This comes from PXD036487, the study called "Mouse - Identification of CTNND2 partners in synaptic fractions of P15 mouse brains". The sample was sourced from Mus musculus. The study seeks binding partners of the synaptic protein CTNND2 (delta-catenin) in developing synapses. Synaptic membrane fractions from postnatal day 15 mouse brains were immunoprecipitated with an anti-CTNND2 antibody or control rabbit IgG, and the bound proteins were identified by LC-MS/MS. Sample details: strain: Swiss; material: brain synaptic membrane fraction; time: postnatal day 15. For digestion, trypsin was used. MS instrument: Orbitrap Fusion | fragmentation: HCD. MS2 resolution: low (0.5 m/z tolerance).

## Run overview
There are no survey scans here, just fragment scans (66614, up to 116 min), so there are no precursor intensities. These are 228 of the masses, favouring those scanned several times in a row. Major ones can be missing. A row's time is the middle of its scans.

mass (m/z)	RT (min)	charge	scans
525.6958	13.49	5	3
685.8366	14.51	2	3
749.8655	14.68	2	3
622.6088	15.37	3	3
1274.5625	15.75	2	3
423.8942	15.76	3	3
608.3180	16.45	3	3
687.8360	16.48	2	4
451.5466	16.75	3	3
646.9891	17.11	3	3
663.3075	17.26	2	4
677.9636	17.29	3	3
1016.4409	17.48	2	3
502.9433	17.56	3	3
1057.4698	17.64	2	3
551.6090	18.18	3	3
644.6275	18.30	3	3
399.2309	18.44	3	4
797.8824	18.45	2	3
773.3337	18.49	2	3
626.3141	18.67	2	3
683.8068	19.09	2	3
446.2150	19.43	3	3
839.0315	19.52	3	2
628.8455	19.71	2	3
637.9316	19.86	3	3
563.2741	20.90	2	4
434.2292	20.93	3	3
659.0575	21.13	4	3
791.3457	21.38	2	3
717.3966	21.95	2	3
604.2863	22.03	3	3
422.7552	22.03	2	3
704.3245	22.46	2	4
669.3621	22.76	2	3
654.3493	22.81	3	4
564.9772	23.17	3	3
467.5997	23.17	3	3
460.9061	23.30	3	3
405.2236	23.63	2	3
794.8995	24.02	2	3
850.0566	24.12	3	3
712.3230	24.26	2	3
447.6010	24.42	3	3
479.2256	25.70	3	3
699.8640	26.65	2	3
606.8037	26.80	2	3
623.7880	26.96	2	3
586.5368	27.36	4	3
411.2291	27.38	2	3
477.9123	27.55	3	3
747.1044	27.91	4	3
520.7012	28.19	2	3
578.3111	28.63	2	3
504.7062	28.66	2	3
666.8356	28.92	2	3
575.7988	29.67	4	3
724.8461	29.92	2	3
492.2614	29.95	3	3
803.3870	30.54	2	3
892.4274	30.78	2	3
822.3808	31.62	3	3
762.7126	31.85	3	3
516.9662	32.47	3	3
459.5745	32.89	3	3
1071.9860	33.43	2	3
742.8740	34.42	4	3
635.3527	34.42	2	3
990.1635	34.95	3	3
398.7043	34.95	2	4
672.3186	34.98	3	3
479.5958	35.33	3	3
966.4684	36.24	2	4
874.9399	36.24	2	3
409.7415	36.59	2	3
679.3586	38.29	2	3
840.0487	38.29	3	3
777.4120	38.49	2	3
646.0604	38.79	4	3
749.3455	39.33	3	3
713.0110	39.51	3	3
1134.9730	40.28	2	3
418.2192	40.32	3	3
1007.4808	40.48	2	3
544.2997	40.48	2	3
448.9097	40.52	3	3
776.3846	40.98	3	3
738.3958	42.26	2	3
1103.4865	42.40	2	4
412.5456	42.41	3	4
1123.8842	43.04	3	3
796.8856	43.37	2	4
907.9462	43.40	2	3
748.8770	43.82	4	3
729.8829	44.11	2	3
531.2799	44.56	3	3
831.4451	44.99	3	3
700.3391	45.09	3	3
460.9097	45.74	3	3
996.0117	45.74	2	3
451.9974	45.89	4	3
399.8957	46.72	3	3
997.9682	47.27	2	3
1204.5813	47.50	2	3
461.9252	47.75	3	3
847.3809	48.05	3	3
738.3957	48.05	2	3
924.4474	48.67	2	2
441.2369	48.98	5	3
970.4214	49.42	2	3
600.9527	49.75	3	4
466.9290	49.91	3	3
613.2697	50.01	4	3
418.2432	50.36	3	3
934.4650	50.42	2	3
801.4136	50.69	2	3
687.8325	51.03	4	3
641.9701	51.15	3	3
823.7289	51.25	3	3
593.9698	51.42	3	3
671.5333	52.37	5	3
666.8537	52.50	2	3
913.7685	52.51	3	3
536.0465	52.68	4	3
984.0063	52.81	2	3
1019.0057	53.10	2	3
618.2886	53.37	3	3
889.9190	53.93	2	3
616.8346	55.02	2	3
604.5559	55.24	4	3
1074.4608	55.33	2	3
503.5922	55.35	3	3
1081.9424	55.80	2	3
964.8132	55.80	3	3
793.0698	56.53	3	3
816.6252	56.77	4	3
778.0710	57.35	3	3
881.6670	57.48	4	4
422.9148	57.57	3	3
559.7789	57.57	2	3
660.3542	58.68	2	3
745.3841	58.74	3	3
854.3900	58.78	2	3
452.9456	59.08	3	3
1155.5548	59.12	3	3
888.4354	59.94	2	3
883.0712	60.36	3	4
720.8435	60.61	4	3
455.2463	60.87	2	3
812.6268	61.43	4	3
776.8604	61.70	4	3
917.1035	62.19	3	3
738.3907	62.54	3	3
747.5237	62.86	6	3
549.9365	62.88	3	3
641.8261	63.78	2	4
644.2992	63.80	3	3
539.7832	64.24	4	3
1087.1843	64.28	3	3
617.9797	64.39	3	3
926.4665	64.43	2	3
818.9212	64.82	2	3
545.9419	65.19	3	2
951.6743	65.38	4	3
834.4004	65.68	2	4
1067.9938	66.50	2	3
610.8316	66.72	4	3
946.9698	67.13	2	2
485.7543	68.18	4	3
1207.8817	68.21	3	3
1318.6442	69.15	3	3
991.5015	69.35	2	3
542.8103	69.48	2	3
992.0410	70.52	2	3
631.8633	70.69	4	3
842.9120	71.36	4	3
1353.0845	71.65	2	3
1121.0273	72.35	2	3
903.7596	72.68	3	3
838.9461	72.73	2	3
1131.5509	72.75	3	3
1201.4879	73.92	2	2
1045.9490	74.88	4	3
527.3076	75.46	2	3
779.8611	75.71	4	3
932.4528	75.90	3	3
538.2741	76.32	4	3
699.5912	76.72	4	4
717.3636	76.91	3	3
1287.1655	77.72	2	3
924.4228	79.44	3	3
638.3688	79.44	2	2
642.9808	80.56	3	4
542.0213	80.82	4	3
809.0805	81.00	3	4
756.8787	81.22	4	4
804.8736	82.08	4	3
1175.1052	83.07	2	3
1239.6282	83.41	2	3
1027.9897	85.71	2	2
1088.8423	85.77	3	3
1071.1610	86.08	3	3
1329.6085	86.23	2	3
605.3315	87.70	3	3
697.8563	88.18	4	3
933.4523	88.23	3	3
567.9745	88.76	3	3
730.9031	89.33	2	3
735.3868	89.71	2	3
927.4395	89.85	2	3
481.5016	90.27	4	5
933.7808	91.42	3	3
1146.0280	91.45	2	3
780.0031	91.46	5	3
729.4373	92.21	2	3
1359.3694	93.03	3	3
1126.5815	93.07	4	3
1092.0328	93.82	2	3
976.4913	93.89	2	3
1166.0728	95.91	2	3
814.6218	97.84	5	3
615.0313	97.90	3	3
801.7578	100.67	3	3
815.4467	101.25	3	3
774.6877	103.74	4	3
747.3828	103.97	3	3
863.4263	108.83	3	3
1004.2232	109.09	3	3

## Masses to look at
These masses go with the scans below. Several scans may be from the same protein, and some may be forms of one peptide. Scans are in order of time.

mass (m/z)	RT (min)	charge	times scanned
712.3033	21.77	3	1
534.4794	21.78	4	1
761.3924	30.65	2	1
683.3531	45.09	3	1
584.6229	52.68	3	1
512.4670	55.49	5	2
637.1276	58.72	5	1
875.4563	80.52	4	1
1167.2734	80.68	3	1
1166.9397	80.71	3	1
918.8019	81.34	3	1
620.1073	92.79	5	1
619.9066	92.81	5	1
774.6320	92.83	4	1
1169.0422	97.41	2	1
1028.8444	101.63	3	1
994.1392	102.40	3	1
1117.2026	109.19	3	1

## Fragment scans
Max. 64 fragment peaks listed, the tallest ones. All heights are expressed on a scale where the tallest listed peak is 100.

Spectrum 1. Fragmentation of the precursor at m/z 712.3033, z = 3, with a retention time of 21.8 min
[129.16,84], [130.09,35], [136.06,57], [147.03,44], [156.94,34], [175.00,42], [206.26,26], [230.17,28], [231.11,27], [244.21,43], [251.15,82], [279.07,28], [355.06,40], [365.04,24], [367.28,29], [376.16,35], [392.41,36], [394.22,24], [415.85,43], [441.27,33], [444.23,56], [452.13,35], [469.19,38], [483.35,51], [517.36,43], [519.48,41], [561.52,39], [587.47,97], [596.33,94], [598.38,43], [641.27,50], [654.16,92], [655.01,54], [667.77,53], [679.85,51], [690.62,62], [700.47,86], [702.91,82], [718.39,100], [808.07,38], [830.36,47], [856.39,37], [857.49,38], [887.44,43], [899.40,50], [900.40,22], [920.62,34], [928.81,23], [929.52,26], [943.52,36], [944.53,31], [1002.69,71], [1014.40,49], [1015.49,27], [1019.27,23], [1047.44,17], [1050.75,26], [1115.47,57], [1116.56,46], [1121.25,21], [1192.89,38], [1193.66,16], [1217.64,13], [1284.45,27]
Candidate sequences:
1. MFDKGPDQTTDDADDAAGHK [99%]
Protein: Regulatory-associated protein of mTOR (Rptor, Q8K4Q0)
Assignments: y1-H2O 129.16 | y1 147.03 | a2 251.15 | b2 279.07 | b3-H2O 376.16 | b3 or y4-H2O 394.22 | y5 483.35 | b10++ 561.52 | y6 598.38 | y9 899.40 | y9 13C 900.40 | y18++ 928.81 | y19++ 1002.69 | y10 1014.40 | y10 13C 1015.49 | y11 1115.47 | y11 13C 1116.56

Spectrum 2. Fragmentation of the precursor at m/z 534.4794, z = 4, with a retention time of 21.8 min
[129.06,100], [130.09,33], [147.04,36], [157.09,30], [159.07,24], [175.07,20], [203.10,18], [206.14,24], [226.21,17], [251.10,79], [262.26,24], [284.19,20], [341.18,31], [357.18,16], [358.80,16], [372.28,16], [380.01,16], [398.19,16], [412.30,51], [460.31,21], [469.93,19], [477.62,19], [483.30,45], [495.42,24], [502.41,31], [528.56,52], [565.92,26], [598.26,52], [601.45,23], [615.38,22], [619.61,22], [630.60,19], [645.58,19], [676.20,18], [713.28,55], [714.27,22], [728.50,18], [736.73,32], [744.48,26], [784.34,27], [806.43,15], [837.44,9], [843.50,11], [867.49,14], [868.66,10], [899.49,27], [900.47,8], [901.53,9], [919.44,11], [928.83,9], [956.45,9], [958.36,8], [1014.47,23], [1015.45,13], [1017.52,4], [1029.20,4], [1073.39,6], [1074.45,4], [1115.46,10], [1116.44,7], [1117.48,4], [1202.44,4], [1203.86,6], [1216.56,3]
The same neutral mass as scan 1, at another charge and at about the same time. The peaks in common include that scan's y1, y5, y6, y9, y10, y11 and y18++.
Candidate sequences:
1. MFDKGPDQTTDDADDAAGHK [99%]
Protein: Regulatory-associated protein of mTOR (Rptor, Q8K4Q0)
Assignments: y1-H2O 129.06 | y1 147.04 | a2 251.10 | y2 284.19 | y3 341.18 | y7++ 357.18 | y4 412.30 | b8++ 460.31 | y5 483.30 | y6 598.26 | y18+++ 619.61 | b12++ or b6 676.20 | y7 713.28 | y7 13C 714.27 | y8 784.34 | y9 899.49 | y9 13C 900.47 | b8 919.44 | y18++ 928.83 | y10 1014.47 | y10 13C 1015.45 | y11 1115.46 | y11 13C 1116.44 | y12 1216.56

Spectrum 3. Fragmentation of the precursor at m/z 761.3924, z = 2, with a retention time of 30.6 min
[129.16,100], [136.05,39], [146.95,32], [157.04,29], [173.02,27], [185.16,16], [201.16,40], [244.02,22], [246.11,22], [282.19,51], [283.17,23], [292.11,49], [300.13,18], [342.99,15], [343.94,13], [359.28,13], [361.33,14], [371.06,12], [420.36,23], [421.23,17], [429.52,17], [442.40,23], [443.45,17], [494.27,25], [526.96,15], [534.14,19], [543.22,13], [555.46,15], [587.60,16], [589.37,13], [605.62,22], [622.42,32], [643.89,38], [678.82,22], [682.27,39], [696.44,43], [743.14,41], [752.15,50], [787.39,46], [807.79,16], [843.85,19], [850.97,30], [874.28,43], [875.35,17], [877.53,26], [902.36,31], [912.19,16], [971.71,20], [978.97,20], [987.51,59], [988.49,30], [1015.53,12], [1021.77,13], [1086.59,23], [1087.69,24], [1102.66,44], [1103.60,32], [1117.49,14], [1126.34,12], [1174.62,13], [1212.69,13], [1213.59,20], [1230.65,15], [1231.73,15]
Candidate sequences:
1. YKQSLDPTVDEVK [99%]
Protein: Regulatory-associated protein of mTOR (Rptor, Q8K4Q0)
Assignments: y1 146.95 | y2 246.11 | b2 292.11 | y5 589.37 | p-H2O++ 752.15 | y7 787.39 | y8 902.36 | y9 1015.53 | y10 1102.66 | y10 13C 1103.60 | y11-NH3 1213.59 | y11 1230.65

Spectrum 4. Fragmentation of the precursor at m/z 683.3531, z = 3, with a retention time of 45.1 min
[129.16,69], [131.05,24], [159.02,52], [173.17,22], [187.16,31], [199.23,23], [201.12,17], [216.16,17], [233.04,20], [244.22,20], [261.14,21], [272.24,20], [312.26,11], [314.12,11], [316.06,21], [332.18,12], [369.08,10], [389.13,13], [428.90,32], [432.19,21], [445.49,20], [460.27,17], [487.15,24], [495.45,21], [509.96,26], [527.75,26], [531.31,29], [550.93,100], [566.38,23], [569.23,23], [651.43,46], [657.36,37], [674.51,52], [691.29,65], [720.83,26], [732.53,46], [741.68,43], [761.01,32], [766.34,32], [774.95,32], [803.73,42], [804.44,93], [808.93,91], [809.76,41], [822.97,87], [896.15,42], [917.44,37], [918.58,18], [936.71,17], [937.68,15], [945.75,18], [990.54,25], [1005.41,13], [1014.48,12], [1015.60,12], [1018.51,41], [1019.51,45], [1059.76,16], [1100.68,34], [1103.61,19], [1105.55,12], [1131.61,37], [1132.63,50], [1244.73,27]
Candidate sequences:
1. SAVTMRNEELLLSNGTANK [99%]
Protein: CUGBP Elav-like family member 2 (Celf2, Q9Z0H4)
Assignments: y1-H2O 129.16 | a2 or y2++ 131.05 | b2 159.02 | y2 261.14 | y3-H2O 314.12 | y3 332.18 | b8++ 445.49 | b9++ 509.96 | b10++ 566.38 | y7 691.29 | y8 804.44 | y16++ 896.15 | y9 917.44 | y9 13C 918.58 | y17++ 945.75 | b9 1018.51 | b10 1131.61 | b11 1244.73

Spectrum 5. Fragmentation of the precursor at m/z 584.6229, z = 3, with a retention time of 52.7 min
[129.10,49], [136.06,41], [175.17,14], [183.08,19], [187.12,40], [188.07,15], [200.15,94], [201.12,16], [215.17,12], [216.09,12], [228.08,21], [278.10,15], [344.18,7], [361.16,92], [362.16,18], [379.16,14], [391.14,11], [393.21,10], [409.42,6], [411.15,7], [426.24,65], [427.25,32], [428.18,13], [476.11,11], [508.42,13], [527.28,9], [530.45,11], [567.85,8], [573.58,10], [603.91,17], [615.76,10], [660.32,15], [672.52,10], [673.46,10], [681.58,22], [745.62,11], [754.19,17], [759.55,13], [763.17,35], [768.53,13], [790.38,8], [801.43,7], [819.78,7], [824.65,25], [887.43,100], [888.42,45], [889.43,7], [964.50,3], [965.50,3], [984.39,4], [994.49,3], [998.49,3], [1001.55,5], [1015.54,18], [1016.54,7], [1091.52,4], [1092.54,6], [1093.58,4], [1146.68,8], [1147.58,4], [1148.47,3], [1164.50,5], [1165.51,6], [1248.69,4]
Candidate sequences:
1. NLYNTMKPSNLDWR [99%]
Protein: a variant or close relative of Protein shisa-7 (Shisa7, Q8C3Q5)
Assignments: immonium Y 136.06 | y1 175.17 | a2 200.15 | b2 228.08 | y2-NH3 344.18 | y2 361.16 | y2 13C 362.16 | b3 391.14 | y3 476.11 | y8++ 508.42 | y10-NH3++ or y10-H2O++ 615.76 | y11-H2O++ 672.52 | y11++ 681.58 | y12++ 763.17 | y6 790.38 | y7 887.43 | y7 13C 888.42 | y8-NH3 998.49 | y8 1015.54 | y8 13C 1016.54 | y9 1146.68 | y9 13C 1147.58

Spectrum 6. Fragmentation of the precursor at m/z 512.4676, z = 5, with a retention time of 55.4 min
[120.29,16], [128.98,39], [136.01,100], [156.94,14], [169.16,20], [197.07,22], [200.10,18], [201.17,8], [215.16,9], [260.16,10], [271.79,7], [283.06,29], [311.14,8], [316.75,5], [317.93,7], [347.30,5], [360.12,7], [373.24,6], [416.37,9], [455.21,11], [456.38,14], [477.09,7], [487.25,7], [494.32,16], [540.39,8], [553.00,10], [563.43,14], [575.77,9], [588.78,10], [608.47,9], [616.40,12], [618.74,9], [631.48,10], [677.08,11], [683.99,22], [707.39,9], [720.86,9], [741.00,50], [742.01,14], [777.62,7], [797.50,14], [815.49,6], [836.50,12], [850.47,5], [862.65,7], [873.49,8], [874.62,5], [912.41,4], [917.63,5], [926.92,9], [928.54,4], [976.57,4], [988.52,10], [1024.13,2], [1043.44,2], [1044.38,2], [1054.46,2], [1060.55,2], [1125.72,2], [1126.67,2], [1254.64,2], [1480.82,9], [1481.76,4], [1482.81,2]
Candidate sequences:
1. YFAQPVMKIPEEHDLESQIRK [99%]
Protein: a variant or close relative of Regulatory-associated protein of mTOR (Rptor, Q8K4Q0)
Assignments: immonium F 120.29 | y1-H2O 128.98 | immonium Y 136.01 | a2 283.06 | b2 311.14 | y3 416.37 | y12+++ 494.32 | y9++ 563.43 | b10++ 588.78 | y15+++ or y10-H2O++ 618.74 | y5 631.48 | y12++ 741.00 | y13++ 797.50 | y7 873.49 | y7 13C 874.62 | y15++ 926.92 | y16++ 976.57 | y8 988.52 | y9 1125.72 | y10 1254.64 | y12 1480.82 | y12 13C 1481.76

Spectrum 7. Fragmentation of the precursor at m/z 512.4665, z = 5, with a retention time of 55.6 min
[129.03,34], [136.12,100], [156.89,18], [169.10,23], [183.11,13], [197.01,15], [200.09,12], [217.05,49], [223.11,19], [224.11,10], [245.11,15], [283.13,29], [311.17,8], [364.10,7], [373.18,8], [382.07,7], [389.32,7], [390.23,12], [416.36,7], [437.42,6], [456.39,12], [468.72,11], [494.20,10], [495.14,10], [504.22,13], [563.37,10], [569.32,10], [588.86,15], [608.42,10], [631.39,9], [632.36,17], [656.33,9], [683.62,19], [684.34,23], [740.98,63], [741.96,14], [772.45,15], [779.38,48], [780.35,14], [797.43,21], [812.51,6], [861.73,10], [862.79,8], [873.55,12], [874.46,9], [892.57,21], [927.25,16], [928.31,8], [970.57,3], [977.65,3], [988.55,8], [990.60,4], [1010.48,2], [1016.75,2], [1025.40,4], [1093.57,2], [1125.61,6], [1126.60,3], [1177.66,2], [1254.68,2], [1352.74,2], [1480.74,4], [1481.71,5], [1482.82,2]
The same precursor as scan 6 and at about the same time. The peaks in common include scan 6's y8, y9, y9++, y10, y12, y12++, y13++ and y15++.
Candidate sequences:
1. YFAQPVMKIPEEHDLESQIRK [99%]
Protein: a variant or close relative of Regulatory-associated protein of mTOR (Rptor, Q8K4Q0)
Assignments: y1-H2O 129.03 | immonium Y 136.12 | a2 283.13 | b2 311.17 | b3-H2O 364.10 | b3 382.07 | y3 416.36 | y7++ 437.42 | y8++ 495.14 | y9++ 563.37 | y5 631.39 | y12++ 740.98 | y13++ 797.43 | y14++ 861.73 | y7 873.55 | y15++ 927.25 | y8-H2O 970.57 | y8 988.55 | y17++ 1025.40 | y9 1125.61 | y9 13C 1126.60 | y10 1254.68 | y12 1480.74

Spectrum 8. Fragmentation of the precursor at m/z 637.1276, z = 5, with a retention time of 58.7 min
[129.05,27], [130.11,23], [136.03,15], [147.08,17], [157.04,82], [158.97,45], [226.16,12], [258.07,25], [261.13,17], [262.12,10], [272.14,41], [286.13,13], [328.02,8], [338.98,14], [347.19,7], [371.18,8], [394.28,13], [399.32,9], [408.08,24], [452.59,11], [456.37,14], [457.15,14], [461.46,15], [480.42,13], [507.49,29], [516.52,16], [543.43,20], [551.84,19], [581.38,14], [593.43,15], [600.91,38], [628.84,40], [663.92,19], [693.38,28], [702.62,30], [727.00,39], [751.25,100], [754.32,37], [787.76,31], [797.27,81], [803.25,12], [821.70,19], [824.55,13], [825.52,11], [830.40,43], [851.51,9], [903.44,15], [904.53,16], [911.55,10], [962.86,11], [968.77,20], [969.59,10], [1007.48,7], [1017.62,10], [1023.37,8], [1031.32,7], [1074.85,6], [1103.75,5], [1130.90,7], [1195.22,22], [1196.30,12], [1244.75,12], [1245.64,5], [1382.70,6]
Candidate sequences:
1. EERVLFHYNGHGVPRPTVNGEVWVFNK selected as M+1 [95%]
Protein: Regulatory-associated protein of mTOR (Rptor, Q8K4Q0)
Assignments: y1-H2O 129.05 | immonium Y 136.03 | y1 147.08 | immonium W 158.97 | y2 261.13 | y5++ 347.19 | y3 408.08 | b7++ 456.37 | y7++ 461.46 | y4 507.49 | y15+++ 581.38 | y5 693.38 | b20+++ 754.32 | b21+++ 797.27 | y21+++ 803.25 | b22+++ 830.40 | y7-H2O 903.44 | y7-NH3 904.53 | b7 911.55 | y17++ 968.77 | b20++ 1130.90 | b21++ or y21-H2O++ 1195.22 | b22++ 1244.75 | b11 1382.70

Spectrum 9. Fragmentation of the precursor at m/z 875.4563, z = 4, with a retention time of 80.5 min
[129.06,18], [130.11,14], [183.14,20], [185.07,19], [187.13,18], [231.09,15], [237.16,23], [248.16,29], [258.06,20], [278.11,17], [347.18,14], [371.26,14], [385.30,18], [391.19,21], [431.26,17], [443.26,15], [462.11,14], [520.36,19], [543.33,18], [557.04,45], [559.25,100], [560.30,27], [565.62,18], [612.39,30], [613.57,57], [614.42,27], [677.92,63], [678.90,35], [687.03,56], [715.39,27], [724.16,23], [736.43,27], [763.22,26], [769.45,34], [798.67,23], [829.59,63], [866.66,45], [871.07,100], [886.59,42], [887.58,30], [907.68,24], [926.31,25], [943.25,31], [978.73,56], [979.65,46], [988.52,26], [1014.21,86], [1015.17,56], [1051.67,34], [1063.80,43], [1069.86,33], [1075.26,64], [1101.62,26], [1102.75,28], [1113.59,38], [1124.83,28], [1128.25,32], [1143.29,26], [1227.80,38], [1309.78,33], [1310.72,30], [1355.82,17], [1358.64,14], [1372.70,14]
Candidate sequences:
1. QFALQREQELEVAAINPNHPLAQMPLPPSMK selected as M+1 [99%]
Protein: Regulatory-associated protein of mTOR (Rptor, Q8K4Q0)
Assignments: y1-H2O 129.06 | y3++ 183.14 | a2 248.16 | b2-H2O 258.06 | y2 278.11 | b3 347.18 | y7++ 385.30 | b4-NH3 443.26 | y4 462.11 | y5 559.25 | y5 13C 560.30 | b11++ 687.03 | y13++ 724.16 | b12++ 736.43 | y7 769.45 | y15++ 829.59 | p-H2O++++ 871.07 | y16++ 886.59 | y17++ 943.25 | y18++ 978.73 | y19++ 1014.21 | y28+++ 1051.67 | y20++ 1063.80 | y29+++ 1075.26 | b9-NH3 1113.59 | y21++ 1128.25 | y12 1309.78 | y12 13C 1310.72 | b11 1372.70

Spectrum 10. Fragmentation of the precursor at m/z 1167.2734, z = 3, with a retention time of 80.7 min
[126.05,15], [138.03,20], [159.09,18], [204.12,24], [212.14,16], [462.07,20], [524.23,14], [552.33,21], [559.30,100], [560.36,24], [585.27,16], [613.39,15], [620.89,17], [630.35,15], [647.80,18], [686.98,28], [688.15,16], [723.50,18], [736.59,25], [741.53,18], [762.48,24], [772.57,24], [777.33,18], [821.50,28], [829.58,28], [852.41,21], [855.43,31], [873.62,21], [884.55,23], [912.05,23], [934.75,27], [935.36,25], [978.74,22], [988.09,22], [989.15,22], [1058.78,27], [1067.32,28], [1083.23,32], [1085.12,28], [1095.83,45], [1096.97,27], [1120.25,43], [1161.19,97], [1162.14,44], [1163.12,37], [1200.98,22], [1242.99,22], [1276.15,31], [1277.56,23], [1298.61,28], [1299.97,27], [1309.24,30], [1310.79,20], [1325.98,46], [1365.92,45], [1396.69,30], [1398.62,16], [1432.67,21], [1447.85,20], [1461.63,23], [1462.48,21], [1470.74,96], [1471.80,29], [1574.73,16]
Candidate sequences: no peptide assigned

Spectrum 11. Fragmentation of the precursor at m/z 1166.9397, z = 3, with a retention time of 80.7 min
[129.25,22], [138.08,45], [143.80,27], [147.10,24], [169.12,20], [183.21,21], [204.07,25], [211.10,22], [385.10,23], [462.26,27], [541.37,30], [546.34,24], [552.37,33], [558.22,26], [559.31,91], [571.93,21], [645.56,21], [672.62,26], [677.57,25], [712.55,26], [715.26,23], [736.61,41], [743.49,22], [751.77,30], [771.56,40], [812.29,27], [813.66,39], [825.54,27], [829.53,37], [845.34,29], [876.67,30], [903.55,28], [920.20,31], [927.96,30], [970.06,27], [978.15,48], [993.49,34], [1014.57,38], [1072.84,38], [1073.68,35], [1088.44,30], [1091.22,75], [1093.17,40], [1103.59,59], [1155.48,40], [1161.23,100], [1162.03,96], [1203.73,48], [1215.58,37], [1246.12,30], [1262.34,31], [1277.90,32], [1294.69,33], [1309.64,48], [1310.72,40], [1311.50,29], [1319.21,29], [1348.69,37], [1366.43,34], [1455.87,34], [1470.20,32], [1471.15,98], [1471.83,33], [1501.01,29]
Candidate sequences:
1. QFALQREQELEVAAINPNHPLAQMPLPPSMK selected as M+1 [85%]
2. other [15%]
Protein: Regulatory-associated protein of mTOR (Rptor, Q8K4Q0)
Assignments: y1-H2O 129.25 | y1 147.10 | y3++ 183.21 | y7++ 385.10 | y4 462.26 | y5 559.31 | y6 672.62 | b12++ 736.61 | y15++ 829.53 | y12 1309.64 | y12 13C 1310.72 | y26++ 1455.87 | b26++ 1470.20 | b12 1471.83

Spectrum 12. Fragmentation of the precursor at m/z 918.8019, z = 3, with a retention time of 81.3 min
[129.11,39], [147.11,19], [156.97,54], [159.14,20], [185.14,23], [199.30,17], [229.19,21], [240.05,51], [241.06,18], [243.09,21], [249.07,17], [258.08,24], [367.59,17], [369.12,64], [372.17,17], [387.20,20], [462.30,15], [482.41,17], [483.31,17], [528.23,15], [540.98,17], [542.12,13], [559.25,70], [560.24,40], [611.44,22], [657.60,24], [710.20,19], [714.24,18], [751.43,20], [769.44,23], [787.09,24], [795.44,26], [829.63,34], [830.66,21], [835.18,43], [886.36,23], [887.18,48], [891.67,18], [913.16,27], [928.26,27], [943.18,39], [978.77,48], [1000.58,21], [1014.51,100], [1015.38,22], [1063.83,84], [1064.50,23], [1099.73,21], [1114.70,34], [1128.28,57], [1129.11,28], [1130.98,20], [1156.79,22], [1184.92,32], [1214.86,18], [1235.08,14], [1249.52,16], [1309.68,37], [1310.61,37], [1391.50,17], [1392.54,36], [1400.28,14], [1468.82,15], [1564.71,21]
Candidate sequences:
1. EQELEVAAINPNHPLAQMPLPPSMK [99%]
Protein: Regulatory-associated protein of mTOR (Rptor, Q8K4Q0)
Assignments: y1-H2O 129.11 | y1 147.11 | b2-H2O 240.05 | b2 258.08 | b3-H2O 369.12 | b3 387.20 | y4 462.30 | y5 559.25 | b6-H2O 710.20 | y7-H2O 751.43 | y7 769.44 | y15++ 829.63 | y16++ 886.36 | p-H2O+++ 913.16 | b17++ 928.26 | y17++ 943.18 | y18++ 978.77 | y19++ 1014.51 | y20++ 1063.83 | y10 1099.73 | y21++ 1128.28 | y22++ 1184.92 | y23++ 1249.52 | y12 1309.68 | y12 13C 1310.61

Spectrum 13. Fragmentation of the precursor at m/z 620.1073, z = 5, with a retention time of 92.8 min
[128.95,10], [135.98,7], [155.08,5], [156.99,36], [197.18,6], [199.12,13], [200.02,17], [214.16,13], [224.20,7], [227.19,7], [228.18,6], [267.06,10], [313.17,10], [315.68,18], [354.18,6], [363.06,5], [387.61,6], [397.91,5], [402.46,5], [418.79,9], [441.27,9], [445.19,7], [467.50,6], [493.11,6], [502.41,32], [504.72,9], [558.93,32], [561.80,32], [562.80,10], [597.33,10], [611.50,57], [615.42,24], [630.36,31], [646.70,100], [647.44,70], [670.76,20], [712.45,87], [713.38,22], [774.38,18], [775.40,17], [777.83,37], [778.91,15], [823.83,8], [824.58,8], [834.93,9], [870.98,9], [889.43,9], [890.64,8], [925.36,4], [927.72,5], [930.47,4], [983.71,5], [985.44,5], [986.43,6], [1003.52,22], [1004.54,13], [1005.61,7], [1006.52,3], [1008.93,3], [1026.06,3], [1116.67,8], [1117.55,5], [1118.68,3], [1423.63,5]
Candidate sequences:
1. TDHSTTIDHNVAMMLAQLINDGSPMVRK selected as M+1 [99%]
Protein: Regulatory-associated protein of mTOR (Rptor, Q8K4Q0)
Assignments: y1-H2O 128.95 | b2-H2O 199.12 | y4++ 267.06 | y5++ 315.68 | b3 354.18 | y7++ 387.61 | y3 402.46 | b4 441.27 | y8++ 445.19 | y9++ 502.41 | b9++ 504.72 | y10++ 558.93 | b10++ 561.80 | b11++ 611.50 | y11++ 615.42 | y5 630.36 | b12++ 646.70 | b13++ 712.45 | y7 774.38 | b14++ 777.83 | y8 889.43 | y9-H2O 985.44 | y9-NH3 986.43 | y9 1003.52 | y9 13C 1004.54 | y10 1116.67 | y10 13C 1117.55 | b13 1423.63

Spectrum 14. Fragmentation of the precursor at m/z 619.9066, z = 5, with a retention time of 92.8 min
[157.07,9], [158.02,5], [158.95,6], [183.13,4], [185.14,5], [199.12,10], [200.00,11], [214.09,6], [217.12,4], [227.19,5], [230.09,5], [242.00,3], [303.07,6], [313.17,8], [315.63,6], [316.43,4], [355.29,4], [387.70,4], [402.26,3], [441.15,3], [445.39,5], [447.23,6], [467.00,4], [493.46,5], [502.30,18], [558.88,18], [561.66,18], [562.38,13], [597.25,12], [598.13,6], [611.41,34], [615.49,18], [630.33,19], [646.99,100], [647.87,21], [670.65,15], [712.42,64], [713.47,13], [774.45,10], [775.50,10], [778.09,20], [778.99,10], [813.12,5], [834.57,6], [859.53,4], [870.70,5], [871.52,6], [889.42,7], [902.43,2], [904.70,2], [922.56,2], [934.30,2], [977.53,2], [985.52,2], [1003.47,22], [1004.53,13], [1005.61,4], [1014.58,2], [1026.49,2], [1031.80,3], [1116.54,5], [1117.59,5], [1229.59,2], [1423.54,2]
Candidate sequences:
1. TDHSTTIDHNVAMMLAQLINDGSPMVRK [99%]
Protein: Regulatory-associated protein of mTOR (Rptor, Q8K4Q0)
Assignments: b2-H2O 199.12 | b2 217.12 | y2 303.07 | b6-H2O++ 313.17 | y5++ 315.63 | y7++ 387.70 | y3 402.26 | b4 441.15 | y8++ 445.39 | y9++ 502.30 | y10++ 558.88 | b10++ 561.66 | b11++ 611.41 | y11++ 615.49 | y5 630.33 | b12++ 646.99 | b13++ 712.42 | y7 774.45 | b14++ 778.09 | b15++ 834.57 | y8 889.42 | y9-H2O 985.52 | y9 1003.47 | y9 13C 1004.53 | y10 1116.54 | y11 1229.59 | b13 1423.54

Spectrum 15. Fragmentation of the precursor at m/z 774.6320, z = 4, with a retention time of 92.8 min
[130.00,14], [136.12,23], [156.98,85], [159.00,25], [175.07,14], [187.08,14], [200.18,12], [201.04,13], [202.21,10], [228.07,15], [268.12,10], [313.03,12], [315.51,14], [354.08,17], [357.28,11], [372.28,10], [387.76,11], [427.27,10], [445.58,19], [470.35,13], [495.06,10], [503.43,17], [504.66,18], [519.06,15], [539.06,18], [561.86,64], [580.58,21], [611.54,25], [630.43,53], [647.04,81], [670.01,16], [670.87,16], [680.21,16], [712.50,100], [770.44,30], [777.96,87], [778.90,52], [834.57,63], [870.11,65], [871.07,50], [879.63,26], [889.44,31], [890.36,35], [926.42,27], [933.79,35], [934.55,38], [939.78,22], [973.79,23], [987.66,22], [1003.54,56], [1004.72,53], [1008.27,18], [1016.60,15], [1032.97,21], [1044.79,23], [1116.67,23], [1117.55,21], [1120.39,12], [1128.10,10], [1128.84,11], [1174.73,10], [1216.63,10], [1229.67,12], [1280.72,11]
The same neutral mass as scan 14, at another charge and at about the same time. Shared peaks include scan 14's b14++, b15++, y5, y7++, y8, y9, y10 and y11.
Candidate sequences:
1. TDHSTTIDHNVAMMLAQLINDGSPMVRK [99%]
Protein: Regulatory-associated protein of mTOR (Rptor, Q8K4Q0)
Assignments: b3 354.08 | y7++ 387.76 | b9++ 504.66 | b10++ 561.86 | b16+++ 580.58 | b11++ 611.54 | y5 630.43 | b12++ 647.04 | b13++ 712.50 | p-H2O++++ 770.44 | b14++ 777.96 | b15++ 834.57 | b16++ 870.11 | y8 889.44 | b17++ 933.79 | y18++ 987.66 | y9 1003.54 | y19++ 1044.79 | y10 1116.67 | y10 13C 1117.55 | y11 1229.67

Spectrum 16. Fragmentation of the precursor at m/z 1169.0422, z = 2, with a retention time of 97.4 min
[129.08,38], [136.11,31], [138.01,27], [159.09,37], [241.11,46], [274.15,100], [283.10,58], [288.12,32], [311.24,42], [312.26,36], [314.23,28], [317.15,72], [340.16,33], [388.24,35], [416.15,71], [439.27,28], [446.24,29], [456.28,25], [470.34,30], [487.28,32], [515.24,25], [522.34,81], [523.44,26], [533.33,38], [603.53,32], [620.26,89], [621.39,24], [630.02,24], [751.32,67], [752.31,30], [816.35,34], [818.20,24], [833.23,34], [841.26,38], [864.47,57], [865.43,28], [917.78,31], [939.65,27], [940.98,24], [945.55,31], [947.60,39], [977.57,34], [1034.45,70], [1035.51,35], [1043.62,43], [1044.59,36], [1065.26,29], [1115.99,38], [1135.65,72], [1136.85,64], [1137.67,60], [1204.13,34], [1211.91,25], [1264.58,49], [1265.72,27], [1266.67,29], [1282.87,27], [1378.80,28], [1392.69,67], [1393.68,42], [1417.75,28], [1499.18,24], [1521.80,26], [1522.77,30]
Candidate sequences:
1. GAGMVVDWEQETGLLMSSGDVR [99%]
Protein: Regulatory-associated protein of mTOR (Rptor, Q8K4Q0)
Assignments: b2 129.08 | immonium W 159.09 | y2 274.15 | b4 317.15 | a5 388.24 | b5 416.15 | y4 446.24 | a6 487.28 | b6 515.24 | y5 533.33 | y6 620.26 | y6 13C 621.39 | y7 751.32 | y7 13C 752.31 | b8 816.35 | y8 864.47 | y8 13C 865.43 | b9 945.55 | y9 977.57 | y10 1034.45 | y10 13C 1035.51 | y11 1135.65 | y12 1264.58 | y12 13C 1265.72 | y13 1392.69 | y13 13C 1393.68 | y14 1521.80 | y14 13C 1522.77

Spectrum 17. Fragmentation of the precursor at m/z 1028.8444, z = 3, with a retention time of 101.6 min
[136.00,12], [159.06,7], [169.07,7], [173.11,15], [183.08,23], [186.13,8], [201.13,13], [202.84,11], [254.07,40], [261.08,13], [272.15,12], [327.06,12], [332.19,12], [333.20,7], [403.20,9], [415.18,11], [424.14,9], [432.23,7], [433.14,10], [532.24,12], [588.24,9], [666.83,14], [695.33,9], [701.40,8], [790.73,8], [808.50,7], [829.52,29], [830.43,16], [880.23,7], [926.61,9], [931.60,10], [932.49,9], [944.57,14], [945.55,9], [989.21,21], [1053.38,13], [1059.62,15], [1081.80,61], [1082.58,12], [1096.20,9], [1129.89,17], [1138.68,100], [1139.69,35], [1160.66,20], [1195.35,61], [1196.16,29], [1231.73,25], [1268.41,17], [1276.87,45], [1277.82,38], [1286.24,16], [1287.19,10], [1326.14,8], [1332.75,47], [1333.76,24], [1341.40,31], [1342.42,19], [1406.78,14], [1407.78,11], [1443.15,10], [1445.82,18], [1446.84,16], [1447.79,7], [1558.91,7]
Candidate sequences:
1. VTAMEYLNGQDCSLLLTATDDGAIRVWK selected as M+1 [98%]
Protein: Regulatory-associated protein of mTOR (Rptor, Q8K4Q0)
Assignments: immonium Y 136.00 | immonium W 159.06 | a2 173.11 | b2-H2O 183.08 | b2 201.13 | b3 272.15 | b4 403.20 | y3 432.23 | b5 532.24 | y12++ 666.83 | b6 695.33 | y5 701.40 | b7 808.50 | y7 829.52 | y7 13C 830.43 | y16++ 880.23 | y8-H2O 926.61 | y17++ 931.60 | y8 944.57 | y8 13C 945.55 | y18++ 989.21 | y19++ 1053.38 | y9 1059.62 | y20++ 1081.80 | y21++ 1138.68 | y10 1160.66 | y22++ 1195.35 | y11 1231.73 | y23++ 1276.87 | y12 1332.75 | y12 13C 1333.76 | y24++ 1341.40 | y25++ 1406.78 | y13 1445.82 | y13 13C 1446.84 | y14 1558.91

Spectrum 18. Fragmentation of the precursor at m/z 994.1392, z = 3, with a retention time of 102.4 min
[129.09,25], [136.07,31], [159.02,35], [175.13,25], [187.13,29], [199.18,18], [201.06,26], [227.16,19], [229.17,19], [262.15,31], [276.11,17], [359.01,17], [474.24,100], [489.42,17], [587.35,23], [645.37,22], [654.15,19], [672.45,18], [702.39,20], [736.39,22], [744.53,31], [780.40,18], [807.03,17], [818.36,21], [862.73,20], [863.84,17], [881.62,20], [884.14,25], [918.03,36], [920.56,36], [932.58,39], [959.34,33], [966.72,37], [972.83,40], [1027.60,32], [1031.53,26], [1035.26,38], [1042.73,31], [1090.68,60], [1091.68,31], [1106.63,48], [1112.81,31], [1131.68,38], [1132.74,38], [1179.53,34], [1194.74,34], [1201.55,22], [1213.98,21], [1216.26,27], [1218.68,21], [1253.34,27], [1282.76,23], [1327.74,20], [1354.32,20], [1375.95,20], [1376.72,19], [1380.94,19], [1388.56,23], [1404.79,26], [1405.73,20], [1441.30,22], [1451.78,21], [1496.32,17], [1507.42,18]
Candidate sequences:
1. NFADLEKNPEM[Oxidation]VTAWQGLSDMLPTTR [85%]
2. other [15%]
Protein: Regulatory-associated protein of mTOR (Rptor, Q8K4Q0)
Assignments: immonium W 159.02 | y1 175.13 | b2 262.15 | y2 276.11 | y4 474.24 | y5 587.35 | b6-H2O 672.45 | b13-H2O++ 744.53 | b7 818.36 | y8 920.56 | b8 932.58 | y10 1090.68 | y10 13C 1091.68 | y11 1218.68 | y12 1404.79 | y12 13C 1405.73

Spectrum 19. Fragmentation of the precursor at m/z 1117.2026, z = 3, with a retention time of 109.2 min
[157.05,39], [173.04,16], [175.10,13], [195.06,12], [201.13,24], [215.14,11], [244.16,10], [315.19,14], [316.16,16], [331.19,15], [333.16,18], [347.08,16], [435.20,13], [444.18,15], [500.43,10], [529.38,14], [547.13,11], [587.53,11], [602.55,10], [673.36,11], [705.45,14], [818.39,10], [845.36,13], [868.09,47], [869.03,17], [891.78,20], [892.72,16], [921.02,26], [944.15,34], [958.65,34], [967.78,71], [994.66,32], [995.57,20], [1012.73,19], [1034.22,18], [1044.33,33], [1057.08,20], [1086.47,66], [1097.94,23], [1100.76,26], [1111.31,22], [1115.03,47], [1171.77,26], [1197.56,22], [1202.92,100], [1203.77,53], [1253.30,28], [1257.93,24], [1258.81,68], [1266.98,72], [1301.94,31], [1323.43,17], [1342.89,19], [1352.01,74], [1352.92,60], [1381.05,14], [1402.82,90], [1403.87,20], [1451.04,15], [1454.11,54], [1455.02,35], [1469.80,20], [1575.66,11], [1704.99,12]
Candidate sequences:
1. LSDQCTGLQGFLVFHSFGGGTGSGFTSLLMER [99%]
Protein: Tubulin alpha-4A chain (Tuba4a, P68368)
Assignments: y1-H2O 157.05 | a2 173.04 | y1 175.10 | b2 201.13 | b3 316.16 | y5++ 331.19 | y3 435.20 | b4 444.18 | b5 547.13 | b7 705.45 | b8 818.39 | y18++ 921.02 | y19++ 994.66 | y20++ 1044.33 | y21++ 1100.76 | p-H2O+++ 1111.31 | y11 1197.56 | y23++ 1202.92 | y24++ 1266.98 | b26++ 1301.94 | y25++ 1323.43 | y26-H2O++ 1342.89 | y26++ 1352.01 | y28++ 1454.11 | y15 1469.80 | y30++ 1575.66

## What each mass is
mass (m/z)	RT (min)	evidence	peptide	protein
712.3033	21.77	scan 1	MFDKGPDQTTDDADDAAGHK	Rptor
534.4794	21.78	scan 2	MFDKGPDQTTDDADDAAGHK	Rptor
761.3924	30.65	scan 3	YKQSLDPTVDEVK	Rptor
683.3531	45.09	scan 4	SAVTMRNEELLLSNGTANK	Celf2
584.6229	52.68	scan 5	NLYNTMKPSNLDWR	a variant or close relative of Shisa7
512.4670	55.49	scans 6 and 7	YFAQPVMKIPEEHDLESQIRK	a variant or close relative of Rptor
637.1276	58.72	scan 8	EERVLFHYNGHGVPRPTVNGEVWVFNK selected as M+1	Rptor
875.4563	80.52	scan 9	QFALQREQELEVAAINPNHPLAQMPLPPSMK selected as M+1	Rptor
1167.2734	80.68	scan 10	unassigned	-
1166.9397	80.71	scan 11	QFALQREQELEVAAINPNHPLAQMPLPPSMK selected as M+1	Rptor
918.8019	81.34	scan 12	EQELEVAAINPNHPLAQMPLPPSMK	Rptor
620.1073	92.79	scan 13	TDHSTTIDHNVAMMLAQLINDGSPMVRK selected as M+1	Rptor
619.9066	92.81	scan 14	TDHSTTIDHNVAMMLAQLINDGSPMVRK	Rptor
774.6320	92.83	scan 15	TDHSTTIDHNVAMMLAQLINDGSPMVRK	Rptor
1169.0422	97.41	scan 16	GAGMVVDWEQETGLLMSSGDVR	Rptor
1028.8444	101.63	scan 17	VTAMEYLNGQDCSLLLTATDDGAIRVWK selected as M+1	Rptor
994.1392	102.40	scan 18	NFADLEKNPEM[Oxidation]VTAWQGLSDMLPTTR	Rptor
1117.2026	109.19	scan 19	LSDQCTGLQGFLVFHSFGGGTGSGFTSLLMER	Tuba4a

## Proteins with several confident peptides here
- Scans 1, 2, 3, 6, 7, 8, 9, 11, 12, 13, 14, 15, 16, 17 and 18: 10 peptides of Regulatory-associated protein of mTOR (Rptor, Q8K4Q0) or of its close relatives.